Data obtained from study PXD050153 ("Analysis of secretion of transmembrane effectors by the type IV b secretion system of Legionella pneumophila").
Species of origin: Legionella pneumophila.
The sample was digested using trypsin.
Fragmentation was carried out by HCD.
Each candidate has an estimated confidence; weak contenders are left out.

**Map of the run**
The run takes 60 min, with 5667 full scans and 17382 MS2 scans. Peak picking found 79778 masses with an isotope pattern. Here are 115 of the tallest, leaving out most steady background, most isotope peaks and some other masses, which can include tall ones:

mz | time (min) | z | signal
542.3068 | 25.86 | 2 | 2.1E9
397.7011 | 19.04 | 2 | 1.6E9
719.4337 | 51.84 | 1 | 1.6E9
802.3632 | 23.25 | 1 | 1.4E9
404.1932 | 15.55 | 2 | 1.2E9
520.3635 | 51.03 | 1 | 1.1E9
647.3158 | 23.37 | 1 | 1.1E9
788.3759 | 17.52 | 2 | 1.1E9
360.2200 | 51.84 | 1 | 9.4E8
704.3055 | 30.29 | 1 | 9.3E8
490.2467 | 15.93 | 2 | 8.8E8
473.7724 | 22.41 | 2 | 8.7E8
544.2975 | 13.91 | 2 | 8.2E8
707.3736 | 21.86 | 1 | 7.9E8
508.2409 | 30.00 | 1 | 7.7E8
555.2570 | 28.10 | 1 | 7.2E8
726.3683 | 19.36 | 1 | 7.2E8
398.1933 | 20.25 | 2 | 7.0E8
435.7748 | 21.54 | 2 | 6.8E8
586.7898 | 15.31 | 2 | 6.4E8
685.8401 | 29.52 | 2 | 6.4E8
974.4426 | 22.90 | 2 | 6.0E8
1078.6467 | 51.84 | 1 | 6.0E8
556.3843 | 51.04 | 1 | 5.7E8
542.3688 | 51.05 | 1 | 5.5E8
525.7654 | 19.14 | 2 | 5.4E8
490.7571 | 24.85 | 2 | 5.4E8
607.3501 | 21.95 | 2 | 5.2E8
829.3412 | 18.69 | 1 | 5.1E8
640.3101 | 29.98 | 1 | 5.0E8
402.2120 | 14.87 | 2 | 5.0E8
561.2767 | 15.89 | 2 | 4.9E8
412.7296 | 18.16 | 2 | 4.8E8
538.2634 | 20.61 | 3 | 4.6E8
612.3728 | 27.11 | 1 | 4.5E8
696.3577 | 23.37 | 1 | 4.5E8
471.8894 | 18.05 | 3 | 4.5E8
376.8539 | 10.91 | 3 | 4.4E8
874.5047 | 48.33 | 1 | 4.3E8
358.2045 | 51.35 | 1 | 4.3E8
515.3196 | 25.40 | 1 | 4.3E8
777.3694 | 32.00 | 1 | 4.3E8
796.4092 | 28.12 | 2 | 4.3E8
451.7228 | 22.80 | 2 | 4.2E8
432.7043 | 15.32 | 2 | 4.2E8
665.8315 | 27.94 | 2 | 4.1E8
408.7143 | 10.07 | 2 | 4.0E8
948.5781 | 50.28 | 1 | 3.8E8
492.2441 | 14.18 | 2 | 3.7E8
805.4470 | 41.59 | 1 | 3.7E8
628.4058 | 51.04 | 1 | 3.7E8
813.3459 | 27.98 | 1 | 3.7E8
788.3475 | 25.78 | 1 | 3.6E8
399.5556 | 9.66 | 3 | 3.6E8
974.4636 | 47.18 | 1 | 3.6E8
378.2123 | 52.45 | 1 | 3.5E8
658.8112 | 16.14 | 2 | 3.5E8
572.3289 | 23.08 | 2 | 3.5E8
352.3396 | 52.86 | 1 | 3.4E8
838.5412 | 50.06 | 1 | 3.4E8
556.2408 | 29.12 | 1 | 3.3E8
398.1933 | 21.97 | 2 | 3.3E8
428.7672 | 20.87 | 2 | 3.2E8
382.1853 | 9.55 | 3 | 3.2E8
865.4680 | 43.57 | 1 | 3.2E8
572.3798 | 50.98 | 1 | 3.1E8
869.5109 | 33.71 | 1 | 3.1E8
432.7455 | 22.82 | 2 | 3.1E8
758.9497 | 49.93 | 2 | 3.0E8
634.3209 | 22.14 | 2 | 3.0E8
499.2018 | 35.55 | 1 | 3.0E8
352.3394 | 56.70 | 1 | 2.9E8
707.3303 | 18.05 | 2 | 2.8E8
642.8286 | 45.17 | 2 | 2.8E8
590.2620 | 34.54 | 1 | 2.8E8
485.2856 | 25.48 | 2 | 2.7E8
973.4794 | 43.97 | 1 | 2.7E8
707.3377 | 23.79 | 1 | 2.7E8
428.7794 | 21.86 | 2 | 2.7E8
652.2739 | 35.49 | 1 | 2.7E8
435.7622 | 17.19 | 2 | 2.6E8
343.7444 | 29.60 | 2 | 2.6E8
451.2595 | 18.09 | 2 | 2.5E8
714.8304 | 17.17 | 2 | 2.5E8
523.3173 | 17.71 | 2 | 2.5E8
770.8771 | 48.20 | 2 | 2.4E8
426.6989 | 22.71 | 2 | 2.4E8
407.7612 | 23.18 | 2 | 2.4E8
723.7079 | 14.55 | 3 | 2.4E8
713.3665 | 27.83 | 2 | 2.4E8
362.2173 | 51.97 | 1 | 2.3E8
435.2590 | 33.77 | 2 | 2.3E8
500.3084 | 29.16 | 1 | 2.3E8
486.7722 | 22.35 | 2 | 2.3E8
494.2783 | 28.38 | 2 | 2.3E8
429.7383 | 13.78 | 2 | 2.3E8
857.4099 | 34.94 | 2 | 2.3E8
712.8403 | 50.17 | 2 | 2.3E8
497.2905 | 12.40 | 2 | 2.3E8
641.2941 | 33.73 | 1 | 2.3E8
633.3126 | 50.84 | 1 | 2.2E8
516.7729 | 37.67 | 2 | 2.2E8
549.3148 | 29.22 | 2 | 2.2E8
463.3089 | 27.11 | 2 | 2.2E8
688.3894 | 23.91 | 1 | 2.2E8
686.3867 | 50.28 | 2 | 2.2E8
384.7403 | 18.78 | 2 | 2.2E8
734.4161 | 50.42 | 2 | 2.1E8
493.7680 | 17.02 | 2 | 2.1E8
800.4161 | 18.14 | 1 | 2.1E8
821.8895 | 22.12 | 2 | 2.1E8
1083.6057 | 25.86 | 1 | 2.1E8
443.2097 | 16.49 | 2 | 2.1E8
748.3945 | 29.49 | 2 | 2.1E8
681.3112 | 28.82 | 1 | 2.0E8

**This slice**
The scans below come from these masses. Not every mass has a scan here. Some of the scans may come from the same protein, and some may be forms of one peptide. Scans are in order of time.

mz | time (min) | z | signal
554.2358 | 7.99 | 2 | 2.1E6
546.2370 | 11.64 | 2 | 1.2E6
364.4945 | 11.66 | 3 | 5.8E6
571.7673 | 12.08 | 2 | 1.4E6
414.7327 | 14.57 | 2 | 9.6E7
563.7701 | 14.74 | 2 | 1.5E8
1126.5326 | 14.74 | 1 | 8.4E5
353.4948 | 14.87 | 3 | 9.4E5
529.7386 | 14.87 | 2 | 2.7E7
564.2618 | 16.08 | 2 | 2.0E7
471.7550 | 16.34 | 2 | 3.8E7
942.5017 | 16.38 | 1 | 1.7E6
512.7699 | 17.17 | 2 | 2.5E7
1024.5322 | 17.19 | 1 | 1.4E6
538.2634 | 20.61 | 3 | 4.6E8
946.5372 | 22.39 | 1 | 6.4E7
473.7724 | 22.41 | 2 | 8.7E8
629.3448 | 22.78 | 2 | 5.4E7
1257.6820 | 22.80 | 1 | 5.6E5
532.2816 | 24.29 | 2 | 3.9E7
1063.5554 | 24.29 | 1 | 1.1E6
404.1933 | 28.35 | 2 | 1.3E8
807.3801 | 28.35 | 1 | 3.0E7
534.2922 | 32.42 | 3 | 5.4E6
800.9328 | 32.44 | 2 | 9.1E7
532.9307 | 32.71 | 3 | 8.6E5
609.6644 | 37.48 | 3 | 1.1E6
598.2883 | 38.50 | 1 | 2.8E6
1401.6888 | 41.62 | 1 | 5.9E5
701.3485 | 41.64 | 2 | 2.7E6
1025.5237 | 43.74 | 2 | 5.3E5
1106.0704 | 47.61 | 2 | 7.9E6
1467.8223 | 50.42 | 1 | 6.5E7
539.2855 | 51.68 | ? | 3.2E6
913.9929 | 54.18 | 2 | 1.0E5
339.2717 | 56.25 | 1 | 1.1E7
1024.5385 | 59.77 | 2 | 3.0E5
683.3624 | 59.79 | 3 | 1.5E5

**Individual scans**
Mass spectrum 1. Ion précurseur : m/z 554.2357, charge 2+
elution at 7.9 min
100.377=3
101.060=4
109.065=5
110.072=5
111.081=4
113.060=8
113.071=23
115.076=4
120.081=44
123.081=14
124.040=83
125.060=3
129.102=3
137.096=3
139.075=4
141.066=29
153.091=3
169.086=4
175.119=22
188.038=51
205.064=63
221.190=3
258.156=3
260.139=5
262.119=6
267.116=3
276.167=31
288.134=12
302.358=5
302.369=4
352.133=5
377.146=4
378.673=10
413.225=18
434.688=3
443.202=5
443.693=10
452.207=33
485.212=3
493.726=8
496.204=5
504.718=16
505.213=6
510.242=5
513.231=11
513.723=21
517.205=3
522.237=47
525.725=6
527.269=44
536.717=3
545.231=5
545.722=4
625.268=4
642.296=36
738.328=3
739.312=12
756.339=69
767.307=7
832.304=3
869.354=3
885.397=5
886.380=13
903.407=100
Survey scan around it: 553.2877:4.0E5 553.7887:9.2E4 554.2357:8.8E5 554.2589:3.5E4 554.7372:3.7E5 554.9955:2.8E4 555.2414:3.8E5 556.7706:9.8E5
Best candidate: GM[Oxidation]FNDNHTR (0.99)
Protein: Transporter (JBJ86_07890, A0A128XDU8)
Interpreted peaks:
- 110.072: imm H
- 120.081: imm F
- 141.066: b2-CH4SO
- 175.119: y1
- 205.064: b2
- 258.156: y2-H2O
- 262.119: FN internal
- 276.167: y2
- 288.134: b3-CH4SO
- 352.133: b3
- 377.146: FND internal
- 378.673: y6^2+
- 413.225: y3
- 443.202: y7-H2O^2+
- 443.693: y7-NH3^2+
- 452.207: y7^2+
- 493.726: y8-CH4SO^2+
- 510.242: y4-NH3
- 517.205: b5-CH4SO
- 522.237: parent-CH4SO^2+
- 525.725: y8^2+
- 527.269: y4
- 545.231: parent-H2O^2+
- 545.722: parent-NH3^2+
- 625.268: y5-NH3
- 642.296: y5
- 738.328: y6-H2O
- 739.312: y6-NH3
- 756.339: y6
- 832.304: b7
- 869.354: b8-CH4SO
- 885.397: y7-H2O
- 886.380: y7-NH3
- 903.407: y7

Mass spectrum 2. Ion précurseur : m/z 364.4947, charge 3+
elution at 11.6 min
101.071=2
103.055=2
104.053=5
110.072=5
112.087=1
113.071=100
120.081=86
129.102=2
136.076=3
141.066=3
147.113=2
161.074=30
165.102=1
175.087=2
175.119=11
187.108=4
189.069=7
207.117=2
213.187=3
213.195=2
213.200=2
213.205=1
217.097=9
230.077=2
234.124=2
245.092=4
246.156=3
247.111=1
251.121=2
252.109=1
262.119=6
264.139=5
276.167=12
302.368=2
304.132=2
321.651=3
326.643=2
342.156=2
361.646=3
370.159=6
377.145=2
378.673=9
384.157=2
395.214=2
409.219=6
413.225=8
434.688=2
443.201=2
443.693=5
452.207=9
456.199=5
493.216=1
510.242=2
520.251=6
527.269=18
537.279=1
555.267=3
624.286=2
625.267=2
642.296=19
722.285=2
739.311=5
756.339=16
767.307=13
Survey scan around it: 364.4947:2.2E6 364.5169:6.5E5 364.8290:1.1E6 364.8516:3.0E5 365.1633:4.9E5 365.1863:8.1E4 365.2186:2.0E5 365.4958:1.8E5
Relative to scan 1, the neutral mass is about 15.99 Da lighter. Shared peaks include that scan's y1, y2, y3, y4, y5, y6, y6^2+ and y7^2+. Shifted by that mass: that scan's b2 to 189.069.
Best candidate: GMFNDNHTR (0.99)
Protein: Transporter (JBJ86_07890, A0A128XDU8)
Interpreted peaks:
- 104.053: imm M
- 110.072: imm H
- 112.087: imm R-NH3
- 120.081: imm F
- 161.074: a2
- 175.119: y1
- 189.069: b2
- 207.117: y3^2+
- 230.077: ND internal
- 234.124: FN-CO internal
- 252.109: NH internal
- 262.119: FN internal
- 264.139: y4^2+
- 276.167: y2
- 321.651: y5^2+
- 370.159: y6-NH3^2+
- 377.145: FND internal
- 378.673: y6^2+
- 395.214: y3-H2O
- 413.225: y3
- 443.201: y7-H2O^2+
- 443.693: y7-NH3^2+
- 452.207: y7^2+
- 510.242: y4-NH3
- 527.269: y4
- 624.286: y5-H2O
- 625.267: y5-NH3
- 642.296: y5
- 739.311: y6-NH3
- 756.339: y6

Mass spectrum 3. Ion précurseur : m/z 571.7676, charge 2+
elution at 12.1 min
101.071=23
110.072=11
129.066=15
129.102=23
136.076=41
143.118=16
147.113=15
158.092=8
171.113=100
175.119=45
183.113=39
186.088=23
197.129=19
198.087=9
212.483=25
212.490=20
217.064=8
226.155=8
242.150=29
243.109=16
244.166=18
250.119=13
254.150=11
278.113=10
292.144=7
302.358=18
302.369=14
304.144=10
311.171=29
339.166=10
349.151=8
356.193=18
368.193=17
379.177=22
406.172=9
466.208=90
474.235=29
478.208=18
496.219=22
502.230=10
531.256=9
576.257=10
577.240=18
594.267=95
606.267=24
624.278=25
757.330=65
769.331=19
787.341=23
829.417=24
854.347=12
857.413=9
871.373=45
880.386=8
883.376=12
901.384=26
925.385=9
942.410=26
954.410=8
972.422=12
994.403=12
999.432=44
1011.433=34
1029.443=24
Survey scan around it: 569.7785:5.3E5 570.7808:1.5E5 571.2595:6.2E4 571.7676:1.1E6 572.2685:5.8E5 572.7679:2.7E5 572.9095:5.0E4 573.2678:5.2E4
Best candidate: LGANYQSSM[Oxidation]R (0.99)
Protein: Transporter (JBJ86_07890, A0A128XDU8)
Interpreted peaks:
- 101.071: imm Q
- 136.076: imm Y
- 143.118: a2
- 158.092: y1-NH3
- 171.113: b2
- 175.119: y1
- 242.150: b3
- 243.109: GAN internal
- 304.144: y2-H2O
- 339.166: b4-NH3
- 349.151: ANY internal
- 356.193: b4
- 406.172: NYQ internal
- 478.208: y4-H2O
- 496.219: y4
- 502.230: b5-NH3
- 606.267: y5-H2O
- 624.278: y5
- 769.331: y6-H2O
- 787.341: y6
- 883.376: y7-H2O
- 901.384: y7
- 954.410: y8-H2O
- 972.422: y8
- 1011.433: y9-H2O
- 1029.443: y9

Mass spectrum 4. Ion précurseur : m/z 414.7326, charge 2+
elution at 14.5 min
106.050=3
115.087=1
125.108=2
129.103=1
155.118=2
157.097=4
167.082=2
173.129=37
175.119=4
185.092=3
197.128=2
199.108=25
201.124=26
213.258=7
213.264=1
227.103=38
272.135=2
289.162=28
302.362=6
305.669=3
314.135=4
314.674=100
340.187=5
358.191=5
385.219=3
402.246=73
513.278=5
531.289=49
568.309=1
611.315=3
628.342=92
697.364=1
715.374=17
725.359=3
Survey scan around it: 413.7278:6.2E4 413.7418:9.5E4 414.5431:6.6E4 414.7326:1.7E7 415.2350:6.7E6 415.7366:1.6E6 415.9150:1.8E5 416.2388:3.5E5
Best candidate: ISPEIGGR (0.99)
Protein: Transporter (JBJ86_07890, A0A128XDU8)
Interpreted peaks:
- 157.097: SP-CO internal
- 167.082: SP-H2O internal
- 173.129: a2
- 175.119: y1
- 185.092: SP internal
- 199.108: PE-CO internal
- 201.124: b2
- 227.103: PE internal
- 272.135: y3-NH3
- 289.162: y3
- 305.669: y6-H2O^2+
- 314.135: SPE internal
- 314.674: y6^2+
- 340.187: PEI internal
- 358.191: y7^2+
- 385.219: y4-NH3
- 402.246: y4
- 513.278: y5-H2O
- 531.289: y5
- 611.315: y6-NH3
- 628.342: y6
- 697.364: y7-H2O
- 715.374: y7

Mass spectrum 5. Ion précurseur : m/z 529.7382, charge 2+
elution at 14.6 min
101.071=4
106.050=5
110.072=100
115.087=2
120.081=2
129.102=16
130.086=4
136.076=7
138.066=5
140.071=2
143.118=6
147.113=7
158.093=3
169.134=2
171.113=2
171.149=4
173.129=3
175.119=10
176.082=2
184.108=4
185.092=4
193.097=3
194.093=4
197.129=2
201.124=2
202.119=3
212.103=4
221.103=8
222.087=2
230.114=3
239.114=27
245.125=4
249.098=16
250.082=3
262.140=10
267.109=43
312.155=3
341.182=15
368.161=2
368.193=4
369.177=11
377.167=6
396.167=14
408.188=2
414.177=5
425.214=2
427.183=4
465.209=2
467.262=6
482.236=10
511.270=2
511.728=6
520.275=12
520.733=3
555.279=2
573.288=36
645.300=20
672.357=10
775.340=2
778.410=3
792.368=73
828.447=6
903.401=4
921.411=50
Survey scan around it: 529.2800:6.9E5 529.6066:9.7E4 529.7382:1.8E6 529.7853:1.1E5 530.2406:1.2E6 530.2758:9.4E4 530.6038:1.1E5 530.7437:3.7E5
Best candidate: HEFYGYSR (0.99)
Protein: Transporter (JBJ86_07890, A0A128XDU8)
Interpreted peaks:
- 110.072: imm H
- 120.081: imm F
- 136.076: imm Y
- 158.093: y1-NH3
- 175.119: y1
- 239.114: a2
- 245.125: y2-NH3
- 249.098: b2-H2O
- 267.109: b2
- 368.161: FYG internal
- 396.167: b3-H2O
- 408.188: y3-NH3
- 414.177: b3
- 425.214: y3
- 465.209: y4-NH3
- 482.236: y4
- 520.733: parent-H2O^2+
- 645.300: y5
- 775.340: y6-NH3
- 792.368: y6
- 903.401: y7-H2O
- 921.411: y7

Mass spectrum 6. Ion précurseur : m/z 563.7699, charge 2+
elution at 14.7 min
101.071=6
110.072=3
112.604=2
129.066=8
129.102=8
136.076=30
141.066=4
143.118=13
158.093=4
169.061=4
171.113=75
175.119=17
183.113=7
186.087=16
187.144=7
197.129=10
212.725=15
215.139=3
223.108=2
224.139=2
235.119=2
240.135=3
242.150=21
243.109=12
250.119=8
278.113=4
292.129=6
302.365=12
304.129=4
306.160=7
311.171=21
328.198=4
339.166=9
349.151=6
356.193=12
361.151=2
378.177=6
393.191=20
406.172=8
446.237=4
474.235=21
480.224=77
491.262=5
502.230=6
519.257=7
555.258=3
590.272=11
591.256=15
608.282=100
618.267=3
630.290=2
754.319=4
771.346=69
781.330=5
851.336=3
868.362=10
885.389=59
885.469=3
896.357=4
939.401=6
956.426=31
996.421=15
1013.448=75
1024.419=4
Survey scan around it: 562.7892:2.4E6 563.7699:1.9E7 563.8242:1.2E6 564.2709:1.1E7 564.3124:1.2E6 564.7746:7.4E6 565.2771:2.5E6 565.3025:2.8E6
Compared with scan 3, the neutral mass is about 16.00 Da lighter. Recurring here: scan 3's b2, b3, b4 and y1. Moved by the same mass: that scan's y4 to 480.224, y5 to 608.282, y6 to 771.346, y7 to 885.389, y8 to 956.426.
Best candidate: LGANYQSSMR (0.99)
Protein: Transporter (JBJ86_07890, A0A128XDU8)
Interpreted peaks:
- 101.071: imm Q
- 129.066: GA internal
- 136.076: imm Y
- 143.118: a2
- 158.093: y1-NH3
- 171.113: b2
- 175.119: y1
- 186.087: AN internal
- 224.139: b3-H2O
- 242.150: b3
- 243.109: GAN internal
- 250.119: NY-CO internal
- 278.113: NY internal
- 292.129: YQ internal
- 306.160: y2
- 328.198: a4
- 339.166: b4-NH3
- 349.151: ANY internal
- 356.193: b4
- 393.191: y3
- 406.172: NYQ internal
- 480.224: y4
- 491.262: a5
- 502.230: b5-NH3
- 519.257: b5
- 555.258: parent-NH3^2+
- 590.272: y5-H2O
- 591.256: y5-NH3
- 608.282: y5
- 630.290: b6-NH3
- 754.319: y6-NH3
- 771.346: y6
- 868.362: y7-NH3
- 885.389: y7
- 939.401: y8-NH3
- 956.426: y8
- 996.421: y9-NH3
- 1013.448: y9

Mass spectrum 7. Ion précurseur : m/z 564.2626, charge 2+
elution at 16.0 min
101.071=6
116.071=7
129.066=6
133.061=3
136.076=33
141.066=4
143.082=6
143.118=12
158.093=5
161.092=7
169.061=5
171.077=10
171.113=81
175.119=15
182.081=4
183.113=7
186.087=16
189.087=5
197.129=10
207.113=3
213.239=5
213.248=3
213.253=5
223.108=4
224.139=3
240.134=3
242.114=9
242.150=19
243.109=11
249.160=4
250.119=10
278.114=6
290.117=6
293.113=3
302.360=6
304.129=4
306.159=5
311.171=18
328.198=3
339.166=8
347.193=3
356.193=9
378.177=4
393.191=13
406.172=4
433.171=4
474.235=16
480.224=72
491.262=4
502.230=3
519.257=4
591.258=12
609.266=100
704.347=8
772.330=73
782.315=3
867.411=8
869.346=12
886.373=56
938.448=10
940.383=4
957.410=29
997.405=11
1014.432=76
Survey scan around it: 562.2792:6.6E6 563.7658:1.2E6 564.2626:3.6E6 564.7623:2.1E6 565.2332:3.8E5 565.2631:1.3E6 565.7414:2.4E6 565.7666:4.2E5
Against scan 6, this peptide measures about 0.99 Da heavier. Shared peaks include scan 6's b2, b3, b4, b5, y1, y2, y3 and y4. Shifted by that mass: that scan's y5 to 609.266, y6 to 772.330, y7 to 886.373, y8 to 957.410, y9 to 1014.432.
Best candidate: LGANYQ[Deamidated]SSMR (0.99)
Protein: Transporter (JBJ86_07890, A0A128XDU8)
Interpreted peaks:
- 101.071: GA-CO internal
- 129.066: GA internal
- 136.076: imm Y
- 143.118: a2
- 158.093: y1-NH3
- 171.113: b2
- 175.119: y1
- 186.087: AN internal
- 224.139: b3-H2O
- 242.150: b3
- 243.109: GAN internal
- 250.119: NY-CO internal
- 278.114: NY internal
- 293.113: YQ[Deamidated] internal
- 306.159: y2
- 328.198: a4
- 339.166: b4-NH3
- 356.193: b4
- 393.191: y3
- 406.172: GANY internal
- 480.224: y4
- 491.262: a5
- 502.230: b5-NH3
- 519.257: b5
- 591.258: y5-H2O
- 609.266: y5
- 772.330: y6
- 869.346: y7-NH3
- 886.373: y7
- 940.383: y8-NH3
- 957.410: y8
- 997.405: y9-NH3
- 1014.432: y9

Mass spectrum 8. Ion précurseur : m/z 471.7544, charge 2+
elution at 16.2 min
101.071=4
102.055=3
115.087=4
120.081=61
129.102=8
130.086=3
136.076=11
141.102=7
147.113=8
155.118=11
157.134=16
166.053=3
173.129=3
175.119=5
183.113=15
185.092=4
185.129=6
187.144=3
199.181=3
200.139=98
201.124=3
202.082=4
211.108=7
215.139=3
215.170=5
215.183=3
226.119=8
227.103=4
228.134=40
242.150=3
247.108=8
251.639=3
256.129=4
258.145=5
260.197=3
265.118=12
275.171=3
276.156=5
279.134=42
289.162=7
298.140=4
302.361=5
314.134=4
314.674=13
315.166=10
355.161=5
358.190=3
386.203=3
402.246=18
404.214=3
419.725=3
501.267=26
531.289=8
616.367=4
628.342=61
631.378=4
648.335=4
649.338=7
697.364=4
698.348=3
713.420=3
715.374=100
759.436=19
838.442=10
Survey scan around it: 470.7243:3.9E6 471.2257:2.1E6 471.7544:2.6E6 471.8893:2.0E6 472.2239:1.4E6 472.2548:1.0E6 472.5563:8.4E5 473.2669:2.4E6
Relative to scan 4, this peptide measures about 114.04 Da heavier. The peaks in common include that scan's y1, y3, y4, y5, y6, y6^2+, y7 and y7^2+. Shifted by that mass: that scan's b2 to 315.166 (b3 here).
Best candidate: NISPEIGGR (0.99)
Protein: Transporter (JBJ86_07890, A0A128XDU8)
Interpreted peaks:
- 102.055: imm E
- 173.129: IS-CO internal
- 175.119: y1
- 183.113: IS-H2O internal
- 185.092: SP internal
- 200.139: a2
- 201.124: IS internal
- 211.108: b2-NH3
- 227.103: PE internal
- 228.134: b2
- 289.162: y3
- 298.140: b3-NH3
- 314.134: SPE internal
- 314.674: y6^2+
- 315.166: b3
- 358.190: y7^2+
- 402.246: y4
- 531.289: y5
- 628.342: y6
- 697.364: y7-H2O
- 698.348: y7-NH3
- 715.374: y7

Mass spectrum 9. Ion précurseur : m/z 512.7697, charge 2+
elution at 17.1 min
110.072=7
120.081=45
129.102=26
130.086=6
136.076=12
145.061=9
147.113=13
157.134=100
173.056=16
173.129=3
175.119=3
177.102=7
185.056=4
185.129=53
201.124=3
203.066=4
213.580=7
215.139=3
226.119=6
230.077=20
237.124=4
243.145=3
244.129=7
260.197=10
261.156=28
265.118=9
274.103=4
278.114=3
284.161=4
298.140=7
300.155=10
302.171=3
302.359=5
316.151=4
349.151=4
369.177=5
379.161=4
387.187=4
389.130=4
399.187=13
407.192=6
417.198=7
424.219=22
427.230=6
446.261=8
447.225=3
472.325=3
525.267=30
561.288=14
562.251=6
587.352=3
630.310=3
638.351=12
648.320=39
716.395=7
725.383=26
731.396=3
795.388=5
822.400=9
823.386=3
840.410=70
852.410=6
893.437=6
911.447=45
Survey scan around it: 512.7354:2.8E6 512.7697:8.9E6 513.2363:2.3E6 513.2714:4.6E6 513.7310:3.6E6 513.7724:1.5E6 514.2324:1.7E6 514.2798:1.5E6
Best candidate: LADSLTYNK (0.99)
Protein: Transporter (JBJ86_07890, A0A128XDU8)
Interpreted peaks:
- 129.102: y1-H2O
- 130.086: y1-NH3
- 136.076: imm Y
- 147.113: y1
- 157.134: a2
- 173.129: SL-CO internal
- 185.056: DS-H2O internal
- 185.129: b2
- 201.124: SL internal
- 203.066: DS internal
- 215.139: LT internal
- 237.124: TY-CO internal
- 243.145: y2-H2O
- 244.129: y2-NH3
- 261.156: y2
- 265.118: TY internal
- 274.103: ADS internal
- 278.114: YN internal
- 284.161: SLT-H2O internal
- 298.140: DSL-H2O internal
- 300.155: b3
- 302.171: SLT internal
- 316.151: DSL internal
- 369.177: b4-H2O
- 379.161: TYN internal
- 387.187: b4
- 407.192: y3-NH3
- 417.198: DSLT internal
- 424.219: y3
- 447.225: y8-H2O^2+
- 525.267: y4
- 638.351: y5
- 725.383: y6
- 822.400: y7-H2O
- 823.386: y7-NH3
- 840.410: y7
- 893.437: y8-H2O
- 911.447: y8

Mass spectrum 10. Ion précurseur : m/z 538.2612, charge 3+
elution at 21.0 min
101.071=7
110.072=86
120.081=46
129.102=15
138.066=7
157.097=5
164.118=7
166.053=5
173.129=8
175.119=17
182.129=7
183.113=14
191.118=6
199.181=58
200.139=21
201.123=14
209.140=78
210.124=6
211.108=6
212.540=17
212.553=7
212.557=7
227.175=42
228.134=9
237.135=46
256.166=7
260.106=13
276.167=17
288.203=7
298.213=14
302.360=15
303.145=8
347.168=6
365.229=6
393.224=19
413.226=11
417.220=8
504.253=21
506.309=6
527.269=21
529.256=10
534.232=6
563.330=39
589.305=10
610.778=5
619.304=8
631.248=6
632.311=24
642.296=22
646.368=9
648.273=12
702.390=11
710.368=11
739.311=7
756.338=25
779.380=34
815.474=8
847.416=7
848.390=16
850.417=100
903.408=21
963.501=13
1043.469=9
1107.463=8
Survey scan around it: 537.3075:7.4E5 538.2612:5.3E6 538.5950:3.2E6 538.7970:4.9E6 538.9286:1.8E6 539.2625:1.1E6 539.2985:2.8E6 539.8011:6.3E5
Compared with scan 1, this peptide measures about 505.30 Da heavier. Recurring here: scan 1's y1, y2, y3, y4, y5, y6 and y7. Shifted by that mass: that scan's b2 to 710.368 (b7 here).
Best candidate: HVGVLGM[Oxidation]FNDNHTR (0.99)
Protein: Transporter (JBJ86_07890, A0A128XDU8)
Interpreted peaks:
- 110.072: imm H
- 120.081: imm F
- 129.102: VG-CO internal
- 157.097: VG internal
- 175.119: y1
- 209.140: a2
- 237.135: b2
- 256.166: VGV internal
- 276.167: y2
- 365.229: a4
- 393.224: b4
- 413.226: y3
- 506.309: b5
- 527.269: y4
- 563.330: b6
- 610.778: y10^2+
- 642.296: y5
- 646.368: b7-CH4SO
- 710.368: b7
- 739.311: y6-NH3
- 756.338: y6
- 903.408: y7
- 1043.469: y9-CH4SO
- 1107.463: y9

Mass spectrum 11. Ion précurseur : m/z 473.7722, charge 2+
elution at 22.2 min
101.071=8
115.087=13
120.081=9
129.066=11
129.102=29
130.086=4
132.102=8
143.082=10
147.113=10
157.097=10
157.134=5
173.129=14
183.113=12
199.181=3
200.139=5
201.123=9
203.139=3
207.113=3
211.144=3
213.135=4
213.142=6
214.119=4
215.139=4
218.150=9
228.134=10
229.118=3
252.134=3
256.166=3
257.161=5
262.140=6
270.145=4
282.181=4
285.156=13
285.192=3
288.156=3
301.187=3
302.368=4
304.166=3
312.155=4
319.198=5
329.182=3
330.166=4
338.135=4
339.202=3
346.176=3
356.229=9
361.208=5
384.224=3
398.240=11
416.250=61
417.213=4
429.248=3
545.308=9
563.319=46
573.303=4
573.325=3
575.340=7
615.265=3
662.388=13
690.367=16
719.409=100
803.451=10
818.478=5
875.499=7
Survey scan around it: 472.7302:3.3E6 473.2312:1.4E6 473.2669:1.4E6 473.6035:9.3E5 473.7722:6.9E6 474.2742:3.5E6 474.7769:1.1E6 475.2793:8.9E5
Best candidate: AGVGVFPTAK (0.99)
Protein: Transporter (JBJ86_07890, A0A128XDU8)
Interpreted peaks:
- 101.071: a2
- 120.081: imm F
- 129.066: b2
- 129.102: y1-H2O
- 130.086: y1-NH3
- 147.113: y1
- 157.097: GV internal
- 200.139: a3
- 201.123: y2-NH3
- 214.119: GVG internal
- 218.150: y2
- 228.134: b3
- 252.134: PTA-H2O internal
- 256.166: VGV internal
- 257.161: a4
- 270.145: PTA internal
- 285.156: b4
- 301.187: y3-H2O
- 304.166: GVF internal
- 319.198: y3
- 346.176: FPT internal
- 356.229: a5
- 384.224: b5
- 398.240: y4-H2O
- 416.250: y4
- 417.213: FPTA internal
- 429.248: y9-H2O^2+
- 545.308: y5-H2O
- 563.319: y5
- 662.388: y6
- 719.409: y7
- 818.478: y8
- 875.499: y9

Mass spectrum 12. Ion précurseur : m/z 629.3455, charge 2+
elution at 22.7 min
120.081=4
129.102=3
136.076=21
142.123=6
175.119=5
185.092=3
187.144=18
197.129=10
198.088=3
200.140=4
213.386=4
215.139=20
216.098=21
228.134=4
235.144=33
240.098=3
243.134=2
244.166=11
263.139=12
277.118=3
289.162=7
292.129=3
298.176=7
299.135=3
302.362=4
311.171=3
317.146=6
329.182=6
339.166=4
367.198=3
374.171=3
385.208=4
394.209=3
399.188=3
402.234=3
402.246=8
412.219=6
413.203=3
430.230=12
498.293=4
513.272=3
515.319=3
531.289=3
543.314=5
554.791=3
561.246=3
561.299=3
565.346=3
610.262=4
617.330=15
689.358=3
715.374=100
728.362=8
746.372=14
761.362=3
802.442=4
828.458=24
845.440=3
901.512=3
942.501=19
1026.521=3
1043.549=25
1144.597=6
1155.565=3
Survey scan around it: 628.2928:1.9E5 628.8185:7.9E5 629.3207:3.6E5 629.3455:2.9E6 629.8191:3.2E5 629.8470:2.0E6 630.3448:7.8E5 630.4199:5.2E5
Relative to scan 8, the neutral mass is about 315.18 Da heavier. Recurring here: that scan's y1, y3, y4, y5 and y7. Shifted by that mass: that scan's b2 to 543.314 (b5 here).
Best candidate: ITTNISPEIGGR (0.99)
Protein: Transporter (JBJ86_07890, A0A128XDU8)
Interpreted peaks:
- 175.119: y1
- 185.092: SP internal
- 187.144: a2
- 197.129: b2-H2O
- 198.088: TN-H2O internal
- 200.140: NI-CO internal
- 215.139: b2
- 216.098: TN internal
- 228.134: NI internal
- 243.134: EI internal
- 289.162: y3
- 298.176: b3-H2O
- 299.135: TTN-H2O internal
- 311.171: TNI-H2O internal
- 317.146: TTN internal
- 329.182: TNI internal
- 402.234: a4
- 402.246: y4
- 412.219: b4-H2O
- 413.203: b4-NH3
- 430.230: b4
- 515.319: a5
- 531.289: y5
- 543.314: b5
- 715.374: y7
- 828.458: y8
- 942.501: y9
- 1026.521: y10-NH3
- 1043.549: y10
- 1144.597: y11

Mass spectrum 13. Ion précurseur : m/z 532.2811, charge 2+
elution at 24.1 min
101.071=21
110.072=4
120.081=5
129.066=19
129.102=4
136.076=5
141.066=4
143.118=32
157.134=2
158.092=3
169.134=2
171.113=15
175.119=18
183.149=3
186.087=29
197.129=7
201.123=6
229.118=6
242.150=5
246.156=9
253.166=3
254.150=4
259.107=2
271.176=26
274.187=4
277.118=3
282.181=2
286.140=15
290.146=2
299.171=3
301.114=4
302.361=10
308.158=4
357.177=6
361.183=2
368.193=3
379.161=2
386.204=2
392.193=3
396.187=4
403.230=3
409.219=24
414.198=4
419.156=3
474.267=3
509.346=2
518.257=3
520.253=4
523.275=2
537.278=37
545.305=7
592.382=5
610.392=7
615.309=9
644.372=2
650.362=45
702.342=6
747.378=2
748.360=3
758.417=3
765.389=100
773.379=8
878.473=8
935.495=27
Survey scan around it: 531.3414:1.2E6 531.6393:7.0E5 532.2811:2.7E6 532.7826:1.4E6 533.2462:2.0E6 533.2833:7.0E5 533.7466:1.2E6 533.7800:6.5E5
Best candidate: GAGLDLQYAR (0.99)
Protein: Transporter (JBJ86_07890, A0A128XDU8)
Interpreted peaks:
- 101.071: a2
- 129.066: b2
- 136.076: imm Y
- 143.118: GL-CO internal
- 158.092: a3
- 171.113: GL internal
- 175.119: y1
- 186.087: b3
- 201.123: LD-CO internal
- 229.118: LD internal
- 242.150: LQ internal
- 246.156: y2
- 271.176: a4
- 286.140: GLD internal
- 299.171: b4
- 357.177: DLQ internal
- 386.204: a5
- 392.193: y3-NH3
- 396.187: b5-H2O
- 409.219: y3
- 414.198: b5
- 520.253: y4-NH3
- 523.275: parent-H2O^2+
- 537.278: y4
- 650.362: y5
- 747.378: y6-H2O
- 748.360: y6-NH3
- 765.389: y6
- 878.473: y7
- 935.495: y8

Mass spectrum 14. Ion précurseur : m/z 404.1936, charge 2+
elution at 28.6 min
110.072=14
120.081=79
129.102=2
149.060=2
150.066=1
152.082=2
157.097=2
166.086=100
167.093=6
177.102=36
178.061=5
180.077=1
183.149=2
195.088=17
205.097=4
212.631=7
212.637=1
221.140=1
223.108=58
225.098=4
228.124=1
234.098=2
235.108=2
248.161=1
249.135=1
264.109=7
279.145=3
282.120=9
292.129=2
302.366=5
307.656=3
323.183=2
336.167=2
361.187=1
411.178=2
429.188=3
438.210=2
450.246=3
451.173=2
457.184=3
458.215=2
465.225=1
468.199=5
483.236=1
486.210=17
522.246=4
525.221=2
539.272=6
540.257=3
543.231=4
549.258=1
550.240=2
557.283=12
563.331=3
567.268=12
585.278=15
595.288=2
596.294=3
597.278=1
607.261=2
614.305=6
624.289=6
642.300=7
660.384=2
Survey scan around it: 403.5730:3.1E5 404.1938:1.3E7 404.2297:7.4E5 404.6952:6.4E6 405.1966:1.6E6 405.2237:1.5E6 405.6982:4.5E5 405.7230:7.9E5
Best candidate: GHSFGVGF (0.99)
Protein: Transporter (JBJ86_07890, A0A128XDU8)
Interpreted peaks:
- 110.072: imm H
- 120.081: imm F
- 129.102: GV-CO internal
- 157.097: GV internal
- 166.086: y1
- 167.093: a2
- 195.088: b2
- 205.097: y2-H2O
- 223.108: y2
- 225.098: HS internal
- 235.108: SF internal
- 264.109: b3-H2O
- 282.120: b3
- 292.129: SFG internal
- 361.187: y4-H2O
- 411.178: b4-H2O
- 429.188: b4
- 458.215: a5
- 468.199: b5-H2O
- 486.210: b5
- 557.283: a6
- 567.268: b6-H2O
- 585.278: b6
- 595.288: y6-H2O
- 614.305: a7
- 624.289: b7-H2O
- 642.300: b7

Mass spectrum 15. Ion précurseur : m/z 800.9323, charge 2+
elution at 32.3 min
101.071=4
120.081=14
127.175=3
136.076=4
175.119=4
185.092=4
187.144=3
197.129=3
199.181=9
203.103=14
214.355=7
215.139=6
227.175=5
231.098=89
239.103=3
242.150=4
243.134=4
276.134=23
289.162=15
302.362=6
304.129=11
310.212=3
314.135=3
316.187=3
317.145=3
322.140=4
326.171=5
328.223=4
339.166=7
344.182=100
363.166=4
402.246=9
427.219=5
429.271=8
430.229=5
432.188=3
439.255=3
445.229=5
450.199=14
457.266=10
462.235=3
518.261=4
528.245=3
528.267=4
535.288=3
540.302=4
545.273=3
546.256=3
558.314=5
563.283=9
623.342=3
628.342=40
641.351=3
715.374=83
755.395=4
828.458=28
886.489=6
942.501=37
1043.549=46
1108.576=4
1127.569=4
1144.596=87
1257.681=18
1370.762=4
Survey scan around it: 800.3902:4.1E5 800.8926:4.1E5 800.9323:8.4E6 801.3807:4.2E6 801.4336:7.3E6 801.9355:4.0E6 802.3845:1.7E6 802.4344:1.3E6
Compared with scan 12, this peptide measures about 343.17 Da heavier. Recurring here: that scan's y1, y3, y4, y7, y8, y9, y10 and y11. Moved by the same mass: that scan's b2 to 558.314 (b5 here), b5 to 886.489 (b8 here).
Best candidate: TELITTNISPEIGGR (0.99)
Protein: Transporter (JBJ86_07890, A0A128XDU8)
Interpreted peaks:
- 175.119: y1
- 185.092: SP internal
- 187.144: IT-CO internal
- 197.129: IT-H2O internal
- 199.181: LI-CO internal
- 203.103: a2
- 215.139: IT internal
- 227.175: LI internal
- 231.098: b2
- 243.134: EL internal
- 289.162: y3
- 310.212: LIT-H2O internal
- 314.135: SPE internal
- 316.187: a3
- 317.145: TTN internal
- 326.171: b3-H2O
- 328.223: LIT internal
- 344.182: b3
- 402.246: y4
- 427.219: ISPE internal
- 429.271: a4
- 430.229: ITTN internal
- 439.255: b4-H2O
- 457.266: b4
- 540.302: b5-H2O
- 558.314: b5
- 628.342: y6
- 641.351: b6-H2O
- 715.374: y7
- 755.395: b7-H2O
- 828.458: y8
- 886.489: b8
- 942.501: y9
- 1043.549: y10
- 1127.569: y11-NH3
- 1144.596: y11
- 1257.681: y12
- 1370.762: y13

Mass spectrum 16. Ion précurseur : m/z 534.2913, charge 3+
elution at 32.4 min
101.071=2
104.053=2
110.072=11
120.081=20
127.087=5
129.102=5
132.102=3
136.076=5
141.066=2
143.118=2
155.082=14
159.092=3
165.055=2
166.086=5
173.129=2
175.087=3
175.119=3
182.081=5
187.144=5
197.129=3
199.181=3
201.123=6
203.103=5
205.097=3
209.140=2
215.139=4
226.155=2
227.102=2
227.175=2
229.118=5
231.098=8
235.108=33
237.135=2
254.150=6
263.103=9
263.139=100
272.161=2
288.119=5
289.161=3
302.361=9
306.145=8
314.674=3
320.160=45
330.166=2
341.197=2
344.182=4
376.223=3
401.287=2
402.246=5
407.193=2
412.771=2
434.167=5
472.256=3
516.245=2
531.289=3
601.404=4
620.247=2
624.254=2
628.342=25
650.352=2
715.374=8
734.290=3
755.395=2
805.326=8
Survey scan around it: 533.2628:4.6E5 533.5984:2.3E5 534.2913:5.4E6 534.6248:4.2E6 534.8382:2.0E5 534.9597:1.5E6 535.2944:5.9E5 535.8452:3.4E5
Same neutral mass as scan 15, at another charge and at about the same time. The peaks in common include scan 15's b2, b3, y1, y3, y4, y6 and y7.
Best candidate: TELITTNISPEIGGR (0.99)
Protein: Transporter (JBJ86_07890, A0A128XDU8)
Interpreted peaks:
- 175.119: y1
- 203.103: a2
- 231.098: b2
- 289.161: y3
- 314.674: y6^2+
- 344.182: b3
- 402.246: y4
- 531.289: y5
- 628.342: y6
- 715.374: y7
- 755.395: b7-H2O

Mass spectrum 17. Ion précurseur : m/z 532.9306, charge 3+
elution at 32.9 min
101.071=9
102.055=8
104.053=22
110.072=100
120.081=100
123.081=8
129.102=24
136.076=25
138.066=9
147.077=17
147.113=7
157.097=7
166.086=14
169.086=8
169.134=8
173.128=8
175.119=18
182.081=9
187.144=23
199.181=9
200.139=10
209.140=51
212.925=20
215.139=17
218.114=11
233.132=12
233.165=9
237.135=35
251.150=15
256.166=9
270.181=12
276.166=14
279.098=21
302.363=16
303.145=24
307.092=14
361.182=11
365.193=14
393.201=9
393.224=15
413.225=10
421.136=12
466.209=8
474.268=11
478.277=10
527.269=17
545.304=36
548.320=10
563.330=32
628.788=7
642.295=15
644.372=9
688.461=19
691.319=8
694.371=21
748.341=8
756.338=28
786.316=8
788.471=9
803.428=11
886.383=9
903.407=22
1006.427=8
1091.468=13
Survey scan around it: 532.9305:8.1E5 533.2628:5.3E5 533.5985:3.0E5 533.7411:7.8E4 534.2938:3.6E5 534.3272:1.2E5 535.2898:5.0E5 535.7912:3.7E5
Against scan 10, the neutral mass is about 15.99 Da lighter. The peaks in common include scan 10's b6, y1, y2, y3, y4, y5, y6 and y7. Moved by the same mass: scan 10's b7 to 694.371, y9 to 1091.468.
Best candidate: HVGVLGMFNDNHTR (0.99)
Protein: Transporter (JBJ86_07890, A0A128XDU8)
Interpreted peaks:
- 104.053: imm M
- 110.072: imm H
- 120.081: imm F
- 129.102: VG-CO internal
- 157.097: VG internal
- 175.119: y1
- 209.140: a2
- 237.135: b2
- 256.166: VGV internal
- 270.181: GVL internal
- 276.166: y2
- 393.224: b4
- 413.225: y3
- 527.269: y4
- 563.330: b6
- 642.295: y5
- 694.371: b7
- 756.338: y6
- 886.383: y7-NH3
- 903.407: y7
- 1091.468: y9

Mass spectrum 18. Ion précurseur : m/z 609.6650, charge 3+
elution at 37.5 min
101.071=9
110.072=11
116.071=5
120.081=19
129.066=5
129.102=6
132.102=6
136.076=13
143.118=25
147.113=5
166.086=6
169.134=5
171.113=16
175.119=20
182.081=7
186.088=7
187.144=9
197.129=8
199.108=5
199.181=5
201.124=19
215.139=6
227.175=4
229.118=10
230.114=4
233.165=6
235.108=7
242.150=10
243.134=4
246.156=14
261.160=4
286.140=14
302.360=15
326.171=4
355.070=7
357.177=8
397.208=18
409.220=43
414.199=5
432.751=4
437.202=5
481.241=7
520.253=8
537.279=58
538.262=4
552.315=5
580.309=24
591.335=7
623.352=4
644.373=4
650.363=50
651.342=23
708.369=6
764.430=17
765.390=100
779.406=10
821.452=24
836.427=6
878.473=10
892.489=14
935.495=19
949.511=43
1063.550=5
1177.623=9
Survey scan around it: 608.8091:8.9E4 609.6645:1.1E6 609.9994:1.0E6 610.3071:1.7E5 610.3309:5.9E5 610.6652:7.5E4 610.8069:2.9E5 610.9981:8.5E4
Compared with scan 13, this peptide measures about 763.43 Da heavier. Recurring here: scan 13's y1, y2, y3, y4, y5, y6, y7 and y8. Shifted by that mass: that scan's b2 to 892.489 (b9 here), b3 to 949.511 (b10 here), b5 to 1177.623 (b12 here).
Best candidate: LTEHVALGAGLDLQYAR (0.99)
Protein: Transporter (JBJ86_07890, A0A128XDU8)
Interpreted peaks:
- 101.071: imm Q
- 110.072: imm H
- 129.066: GA internal
- 136.076: imm Y
- 143.118: VA-CO internal
- 171.113: VA internal
- 175.119: y1
- 186.088: GAG internal
- 187.144: a2
- 197.129: b2-H2O
- 201.124: LD-CO internal
- 215.139: b2
- 229.118: LD internal
- 235.108: YA internal
- 242.150: LQ internal
- 246.156: y2
- 286.140: GLD internal
- 357.177: DLQ internal
- 409.220: y3
- 481.241: b4
- 520.253: y4-NH3
- 537.279: y4
- 552.315: a5
- 580.309: b5
- 623.352: a6
- 650.363: y5
- 651.342: b6
- 764.430: b7
- 765.390: y6
- 821.452: b8
- 878.473: y7
- 892.489: b9
- 935.495: y8
- 949.511: b10
- 1063.550: y10
- 1177.623: b12

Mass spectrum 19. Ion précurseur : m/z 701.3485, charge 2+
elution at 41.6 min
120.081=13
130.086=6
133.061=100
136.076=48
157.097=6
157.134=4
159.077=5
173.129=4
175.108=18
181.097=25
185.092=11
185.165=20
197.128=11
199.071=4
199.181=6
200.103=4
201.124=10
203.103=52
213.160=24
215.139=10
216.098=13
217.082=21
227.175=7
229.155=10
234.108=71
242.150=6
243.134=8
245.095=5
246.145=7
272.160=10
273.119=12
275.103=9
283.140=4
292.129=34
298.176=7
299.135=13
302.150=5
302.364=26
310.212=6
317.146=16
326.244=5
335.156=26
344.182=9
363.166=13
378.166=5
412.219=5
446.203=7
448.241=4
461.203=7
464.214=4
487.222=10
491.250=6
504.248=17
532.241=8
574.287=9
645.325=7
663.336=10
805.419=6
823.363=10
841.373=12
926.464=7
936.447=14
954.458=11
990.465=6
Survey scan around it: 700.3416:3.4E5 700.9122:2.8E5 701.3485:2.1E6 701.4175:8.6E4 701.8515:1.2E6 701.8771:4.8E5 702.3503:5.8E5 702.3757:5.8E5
Best candidate: YQATFTELITTN (0.99)
Protein: Transporter (JBJ86_07890, A0A128XDU8)
Interpreted peaks:
- 120.081: imm F
- 133.061: y1
- 136.076: imm Y
- 175.108: TT-CO internal
- 185.092: TT-H2O internal
- 197.128: IT-H2O internal
- 199.181: LI-CO internal
- 200.103: QA internal
- 203.103: TT internal
- 215.139: IT internal
- 216.098: y2-H2O
- 217.082: y2-NH3
- 227.175: LI internal
- 234.108: y2
- 243.134: EL internal
- 275.103: b2-NH3
- 292.129: b2
- 317.146: y3-H2O
- 335.156: y3
- 344.182: TEL internal
- 363.166: b3
- 378.166: FTE internal
- 446.203: b4-H2O
- 448.241: y4
- 464.214: b4
- 491.250: FTEL internal
- 823.363: b7-H2O
- 841.373: b7
- 926.464: a8
- 936.447: b8-H2O
- 954.458: b8

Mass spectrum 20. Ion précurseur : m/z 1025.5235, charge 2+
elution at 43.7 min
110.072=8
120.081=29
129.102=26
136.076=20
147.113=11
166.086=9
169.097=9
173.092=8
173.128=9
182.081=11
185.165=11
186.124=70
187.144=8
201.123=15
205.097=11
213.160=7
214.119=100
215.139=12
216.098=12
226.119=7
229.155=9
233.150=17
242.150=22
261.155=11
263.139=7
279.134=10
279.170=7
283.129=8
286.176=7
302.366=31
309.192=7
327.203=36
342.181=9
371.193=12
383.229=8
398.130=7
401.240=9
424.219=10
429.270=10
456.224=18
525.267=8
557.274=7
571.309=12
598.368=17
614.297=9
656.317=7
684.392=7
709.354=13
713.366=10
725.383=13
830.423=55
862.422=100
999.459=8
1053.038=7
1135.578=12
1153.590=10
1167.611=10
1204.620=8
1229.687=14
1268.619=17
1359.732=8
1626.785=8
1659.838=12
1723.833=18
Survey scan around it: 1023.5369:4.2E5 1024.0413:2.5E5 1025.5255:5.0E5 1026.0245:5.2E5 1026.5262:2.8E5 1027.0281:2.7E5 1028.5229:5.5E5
Relative to scan 9, this peptide measures about 1025.51 Da heavier. The peaks in common include scan 9's y1, y2, y3, y4 and y6.
Best candidate: NVLPPFNPM[Oxidation]LADSLTYNK (0.99)
Protein: Transporter (JBJ86_07890, A0A128XDU8)
Interpreted peaks:
- 120.081: imm F
- 129.102: y1-H2O
- 136.076: imm Y
- 147.113: y1
- 173.128: SL-CO internal
- 185.165: VL-CO internal
- 186.124: a2
- 187.144: LT-CO internal
- 201.123: SL internal
- 213.160: VL internal
- 214.119: b2
- 215.139: LT internal
- 261.155: y2
- 309.192: b3-H2O
- 327.203: b3
- 342.181: PPF internal
- 424.219: y3
- 456.224: PPFN internal
- 525.267: y4
- 725.383: y6
- 830.423: y15-CH4SO^2+
- 862.422: y15^2+
- 1204.620: y11-CH4SO
- 1268.619: y11
- 1626.785: y14
- 1659.838: y15-CH4SO
- 1723.833: y15

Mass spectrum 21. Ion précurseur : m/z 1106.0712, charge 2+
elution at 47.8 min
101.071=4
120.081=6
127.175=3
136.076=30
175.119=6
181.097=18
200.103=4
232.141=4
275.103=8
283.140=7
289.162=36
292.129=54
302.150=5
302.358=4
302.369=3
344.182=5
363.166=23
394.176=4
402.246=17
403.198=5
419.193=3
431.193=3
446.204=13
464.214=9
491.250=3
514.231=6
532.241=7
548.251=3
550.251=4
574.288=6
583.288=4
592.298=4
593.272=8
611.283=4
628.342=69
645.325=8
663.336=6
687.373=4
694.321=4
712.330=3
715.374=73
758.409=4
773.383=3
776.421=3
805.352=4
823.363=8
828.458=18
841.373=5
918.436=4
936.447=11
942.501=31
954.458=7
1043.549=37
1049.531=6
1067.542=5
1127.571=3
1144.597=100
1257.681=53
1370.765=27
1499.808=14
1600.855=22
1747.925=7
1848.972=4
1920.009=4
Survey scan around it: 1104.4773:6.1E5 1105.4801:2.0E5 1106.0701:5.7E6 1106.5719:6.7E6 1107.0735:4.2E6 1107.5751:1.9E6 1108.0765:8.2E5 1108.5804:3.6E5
Against scan 16, this peptide measures about 610.28 Da heavier. Recurring here: scan 16's y1, y3, y4, y6 and y7. Shifted by that mass: scan 16's b2 to 841.373 (b7 here), b3 to 954.458 (b8 here).
Best candidate: YQATFTELITTNISPEIGGR (0.99)
Protein: Transporter (JBJ86_07890, A0A128XDU8)
Interpreted peaks:
- 101.071: imm Q
- 120.081: imm F
- 136.076: imm Y
- 175.119: y1
- 200.103: QA internal
- 232.141: y2
- 275.103: b2-NH3
- 289.162: y3
- 292.129: b2
- 344.182: TEL internal
- 363.166: b3
- 402.246: y4
- 446.204: b4-H2O
- 464.214: b4
- 491.250: FTEL internal
- 583.288: a5
- 593.272: b5-H2O
- 611.283: b5
- 628.342: y6
- 694.321: b6-H2O
- 712.330: b6
- 715.374: y7
- 823.363: b7-H2O
- 828.458: y8
- 841.373: b7
- 936.447: b8-H2O
- 942.501: y9
- 954.458: b8
- 1043.549: y10
- 1049.531: b9-H2O
- 1067.542: b9
- 1127.571: y11-NH3
- 1144.597: y11
- 1257.681: y12
- 1370.765: y13
- 1499.808: y14
- 1600.855: y15
- 1747.925: y16
- 1848.972: y17
- 1920.009: y18

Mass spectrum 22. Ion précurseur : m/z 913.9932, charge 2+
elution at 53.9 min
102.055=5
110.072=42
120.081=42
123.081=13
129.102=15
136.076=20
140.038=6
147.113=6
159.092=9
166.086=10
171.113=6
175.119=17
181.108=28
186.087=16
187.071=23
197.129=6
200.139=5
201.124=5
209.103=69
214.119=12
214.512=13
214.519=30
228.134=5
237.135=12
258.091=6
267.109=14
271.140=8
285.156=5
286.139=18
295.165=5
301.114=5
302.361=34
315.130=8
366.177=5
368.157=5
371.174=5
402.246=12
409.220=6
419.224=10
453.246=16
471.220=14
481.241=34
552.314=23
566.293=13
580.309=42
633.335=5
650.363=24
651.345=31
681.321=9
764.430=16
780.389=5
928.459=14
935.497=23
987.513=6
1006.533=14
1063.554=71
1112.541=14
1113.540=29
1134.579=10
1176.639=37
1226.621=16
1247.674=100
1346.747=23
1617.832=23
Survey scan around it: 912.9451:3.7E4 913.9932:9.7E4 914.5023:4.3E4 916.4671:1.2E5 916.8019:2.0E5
The same neutral mass as scan 18, in a different charge state, but 16 min later. Shared peaks include that scan's b5, b6, b7, y1, y3, y5, y8 and y10.
Best candidate: LTEHVALGAGLDLQYAR (0.99)
Protein: Transporter (JBJ86_07890, A0A128XDU8)
Interpreted peaks:
- 102.055: imm E
- 110.072: imm H
- 136.076: imm Y
- 171.113: VA internal
- 175.119: y1
- 186.087: GAG internal
- 197.129: b2-H2O
- 237.135: HV internal
- 267.109: EH internal
- 286.139: GLD internal
- 366.177: EHV internal
- 368.157: TEH internal
- 409.220: y3
- 453.246: a4
- 481.241: b4
- 552.314: a5
- 580.309: b5
- 633.335: b6-H2O
- 650.363: y5
- 651.345: b6
- 764.430: b7
- 935.497: y8
- 1006.533: y9
- 1063.554: y10
- 1176.639: y11
- 1247.674: y12
- 1346.747: y13

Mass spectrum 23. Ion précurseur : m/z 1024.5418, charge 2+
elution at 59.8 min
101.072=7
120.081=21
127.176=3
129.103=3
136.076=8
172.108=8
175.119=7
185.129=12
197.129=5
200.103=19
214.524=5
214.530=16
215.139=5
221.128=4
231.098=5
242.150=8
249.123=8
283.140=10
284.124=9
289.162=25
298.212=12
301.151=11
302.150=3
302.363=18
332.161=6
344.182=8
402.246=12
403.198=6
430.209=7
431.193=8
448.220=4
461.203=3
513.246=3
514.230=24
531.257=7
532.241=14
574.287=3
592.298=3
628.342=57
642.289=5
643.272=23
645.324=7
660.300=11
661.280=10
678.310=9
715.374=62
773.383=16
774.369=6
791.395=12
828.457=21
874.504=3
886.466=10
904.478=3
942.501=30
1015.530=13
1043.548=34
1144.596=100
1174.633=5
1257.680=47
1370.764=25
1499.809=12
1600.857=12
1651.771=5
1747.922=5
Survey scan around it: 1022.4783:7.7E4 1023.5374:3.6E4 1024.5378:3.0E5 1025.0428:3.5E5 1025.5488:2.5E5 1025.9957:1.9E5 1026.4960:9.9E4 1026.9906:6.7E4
Against scan 21, the neutral mass is about 163.06 Da lighter. Shared peaks include scan 21's y9, y10, y11, y12, y13, y14, y15 and y16. Moved by the same mass: scan 21's b3 to 200.103 (b2 here), b4 to 301.151 (b3 here), b5 to 448.220 (b4 here), b7 to 678.310 (b6 here), b8 to 791.395 (b7 here).
Best candidate: QATFTELITTNISPEIGGR (0.99)
Protein: Transporter (JBJ86_07890, A0A128XDU8)
Interpreted peaks:
- 101.072: a1
- 120.081: imm F
- 172.108: a2
- 175.119: y1
- 197.129: IT-H2O internal
- 200.103: b2
- 215.139: IT internal
- 221.128: TF-CO internal
- 231.098: TE internal
- 249.123: TF internal
- 283.140: b3-H2O
- 284.124: b3-NH3
- 289.162: y3
- 301.151: b3
- 344.182: TEL internal
- 402.246: y4
- 430.209: b4-H2O
- 431.193: b4-NH3
- 448.220: b4
- 531.257: b5-H2O
- 532.241: b5-NH3
- 628.342: y6
- 660.300: b6-H2O
- 661.280: b6-NH3
- 678.310: b6
- 715.374: y7
- 773.383: b7-H2O
- 774.369: b7-NH3
- 791.395: b7
- 828.457: y8
- 886.466: b8-H2O
- 904.478: b8
- 942.501: y9
- 1015.530: parent-H2O^2+
- 1043.548: y10
- 1144.596: y11
- 1257.680: y12
- 1370.764: y13
- 1499.809: y14
- 1600.857: y15
- 1747.922: y16

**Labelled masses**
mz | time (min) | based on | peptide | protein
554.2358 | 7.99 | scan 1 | GM[Oxidation]FNDNHTR | Transporter (A0A128XDU8)
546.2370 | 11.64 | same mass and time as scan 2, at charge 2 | GMFNDNHTR | Transporter (A0A128XDU8)
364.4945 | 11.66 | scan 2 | GMFNDNHTR | Transporter (A0A128XDU8)
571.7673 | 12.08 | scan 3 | LGANYQSSM[Oxidation]R | Transporter (A0A128XDU8)
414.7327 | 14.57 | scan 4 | ISPEIGGR | Transporter (A0A128XDU8)
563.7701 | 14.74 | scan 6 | LGANYQSSMR | Transporter (A0A128XDU8)
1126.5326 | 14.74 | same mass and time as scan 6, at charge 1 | LGANYQSSMR | Transporter (A0A128XDU8)
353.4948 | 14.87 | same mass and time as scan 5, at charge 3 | HEFYGYSR | Transporter (A0A128XDU8)
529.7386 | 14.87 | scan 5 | HEFYGYSR | Transporter (A0A128XDU8)
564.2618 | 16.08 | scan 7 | LGANYQ[Deamidated]SSMR | Transporter (A0A128XDU8)
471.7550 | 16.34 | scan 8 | NISPEIGGR | Transporter (A0A128XDU8)
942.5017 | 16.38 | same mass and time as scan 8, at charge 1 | NISPEIGGR | Transporter (A0A128XDU8)
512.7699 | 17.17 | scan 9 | LADSLTYNK | Transporter (A0A128XDU8)
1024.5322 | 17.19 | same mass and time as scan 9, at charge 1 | LADSLTYNK | Transporter (A0A128XDU8)
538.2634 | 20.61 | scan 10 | HVGVLGM[Oxidation]FNDNHTR | Transporter (A0A128XDU8)
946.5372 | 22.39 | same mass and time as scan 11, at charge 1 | AGVGVFPTAK | Transporter (A0A128XDU8)
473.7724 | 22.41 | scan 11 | AGVGVFPTAK | Transporter (A0A128XDU8)
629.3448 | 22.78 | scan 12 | ITTNISPEIGGR | Transporter (A0A128XDU8)
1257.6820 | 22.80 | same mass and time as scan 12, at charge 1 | ITTNISPEIGGR | Transporter (A0A128XDU8)
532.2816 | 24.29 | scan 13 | GAGLDLQYAR | Transporter (A0A128XDU8)
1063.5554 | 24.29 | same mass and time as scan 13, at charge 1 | GAGLDLQYAR | Transporter (A0A128XDU8)
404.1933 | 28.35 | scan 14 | GHSFGVGF | Transporter (A0A128XDU8)
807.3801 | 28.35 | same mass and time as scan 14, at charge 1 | GHSFGVGF | Transporter (A0A128XDU8)
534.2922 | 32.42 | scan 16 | TELITTNISPEIGGR | Transporter (A0A128XDU8)
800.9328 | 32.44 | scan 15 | TELITTNISPEIGGR | Transporter (A0A128XDU8)
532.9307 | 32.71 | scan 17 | HVGVLGMFNDNHTR | Transporter (A0A128XDU8)
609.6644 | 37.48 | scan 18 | LTEHVALGAGLDLQYAR | Transporter (A0A128XDU8)
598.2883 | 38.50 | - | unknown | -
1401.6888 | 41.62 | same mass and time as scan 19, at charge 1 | YQATFTELITTN | Transporter (A0A128XDU8)
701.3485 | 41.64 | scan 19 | YQATFTELITTN | Transporter (A0A128XDU8)
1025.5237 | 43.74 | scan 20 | NVLPPFNPM[Oxidation]LADSLTYNK | Transporter (A0A128XDU8)
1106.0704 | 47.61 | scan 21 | YQATFTELITTNISPEIGGR | Transporter (A0A128XDU8)
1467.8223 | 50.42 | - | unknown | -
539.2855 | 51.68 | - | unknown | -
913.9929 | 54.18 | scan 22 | LTEHVALGAGLDLQYAR | Transporter (A0A128XDU8)
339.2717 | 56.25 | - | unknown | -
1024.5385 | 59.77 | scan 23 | QATFTELITTNISPEIGGR | Transporter (A0A128XDU8)
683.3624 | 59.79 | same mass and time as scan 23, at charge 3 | QATFTELITTNISPEIGGR | Transporter (A0A128XDU8)

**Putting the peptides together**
- Scans 1, 2, 3, 4, 5, 6, 7, 8, 9, 10, 11, 12, 13, 14, 15, 16, 17, 18, 19, 20, 21, 22 and 23: 17 peptides of Transporter (JBJ86_07890, A0A128XDU8). These scans cover residues 88-97, 169-205 and 219-276 of its 492 residues.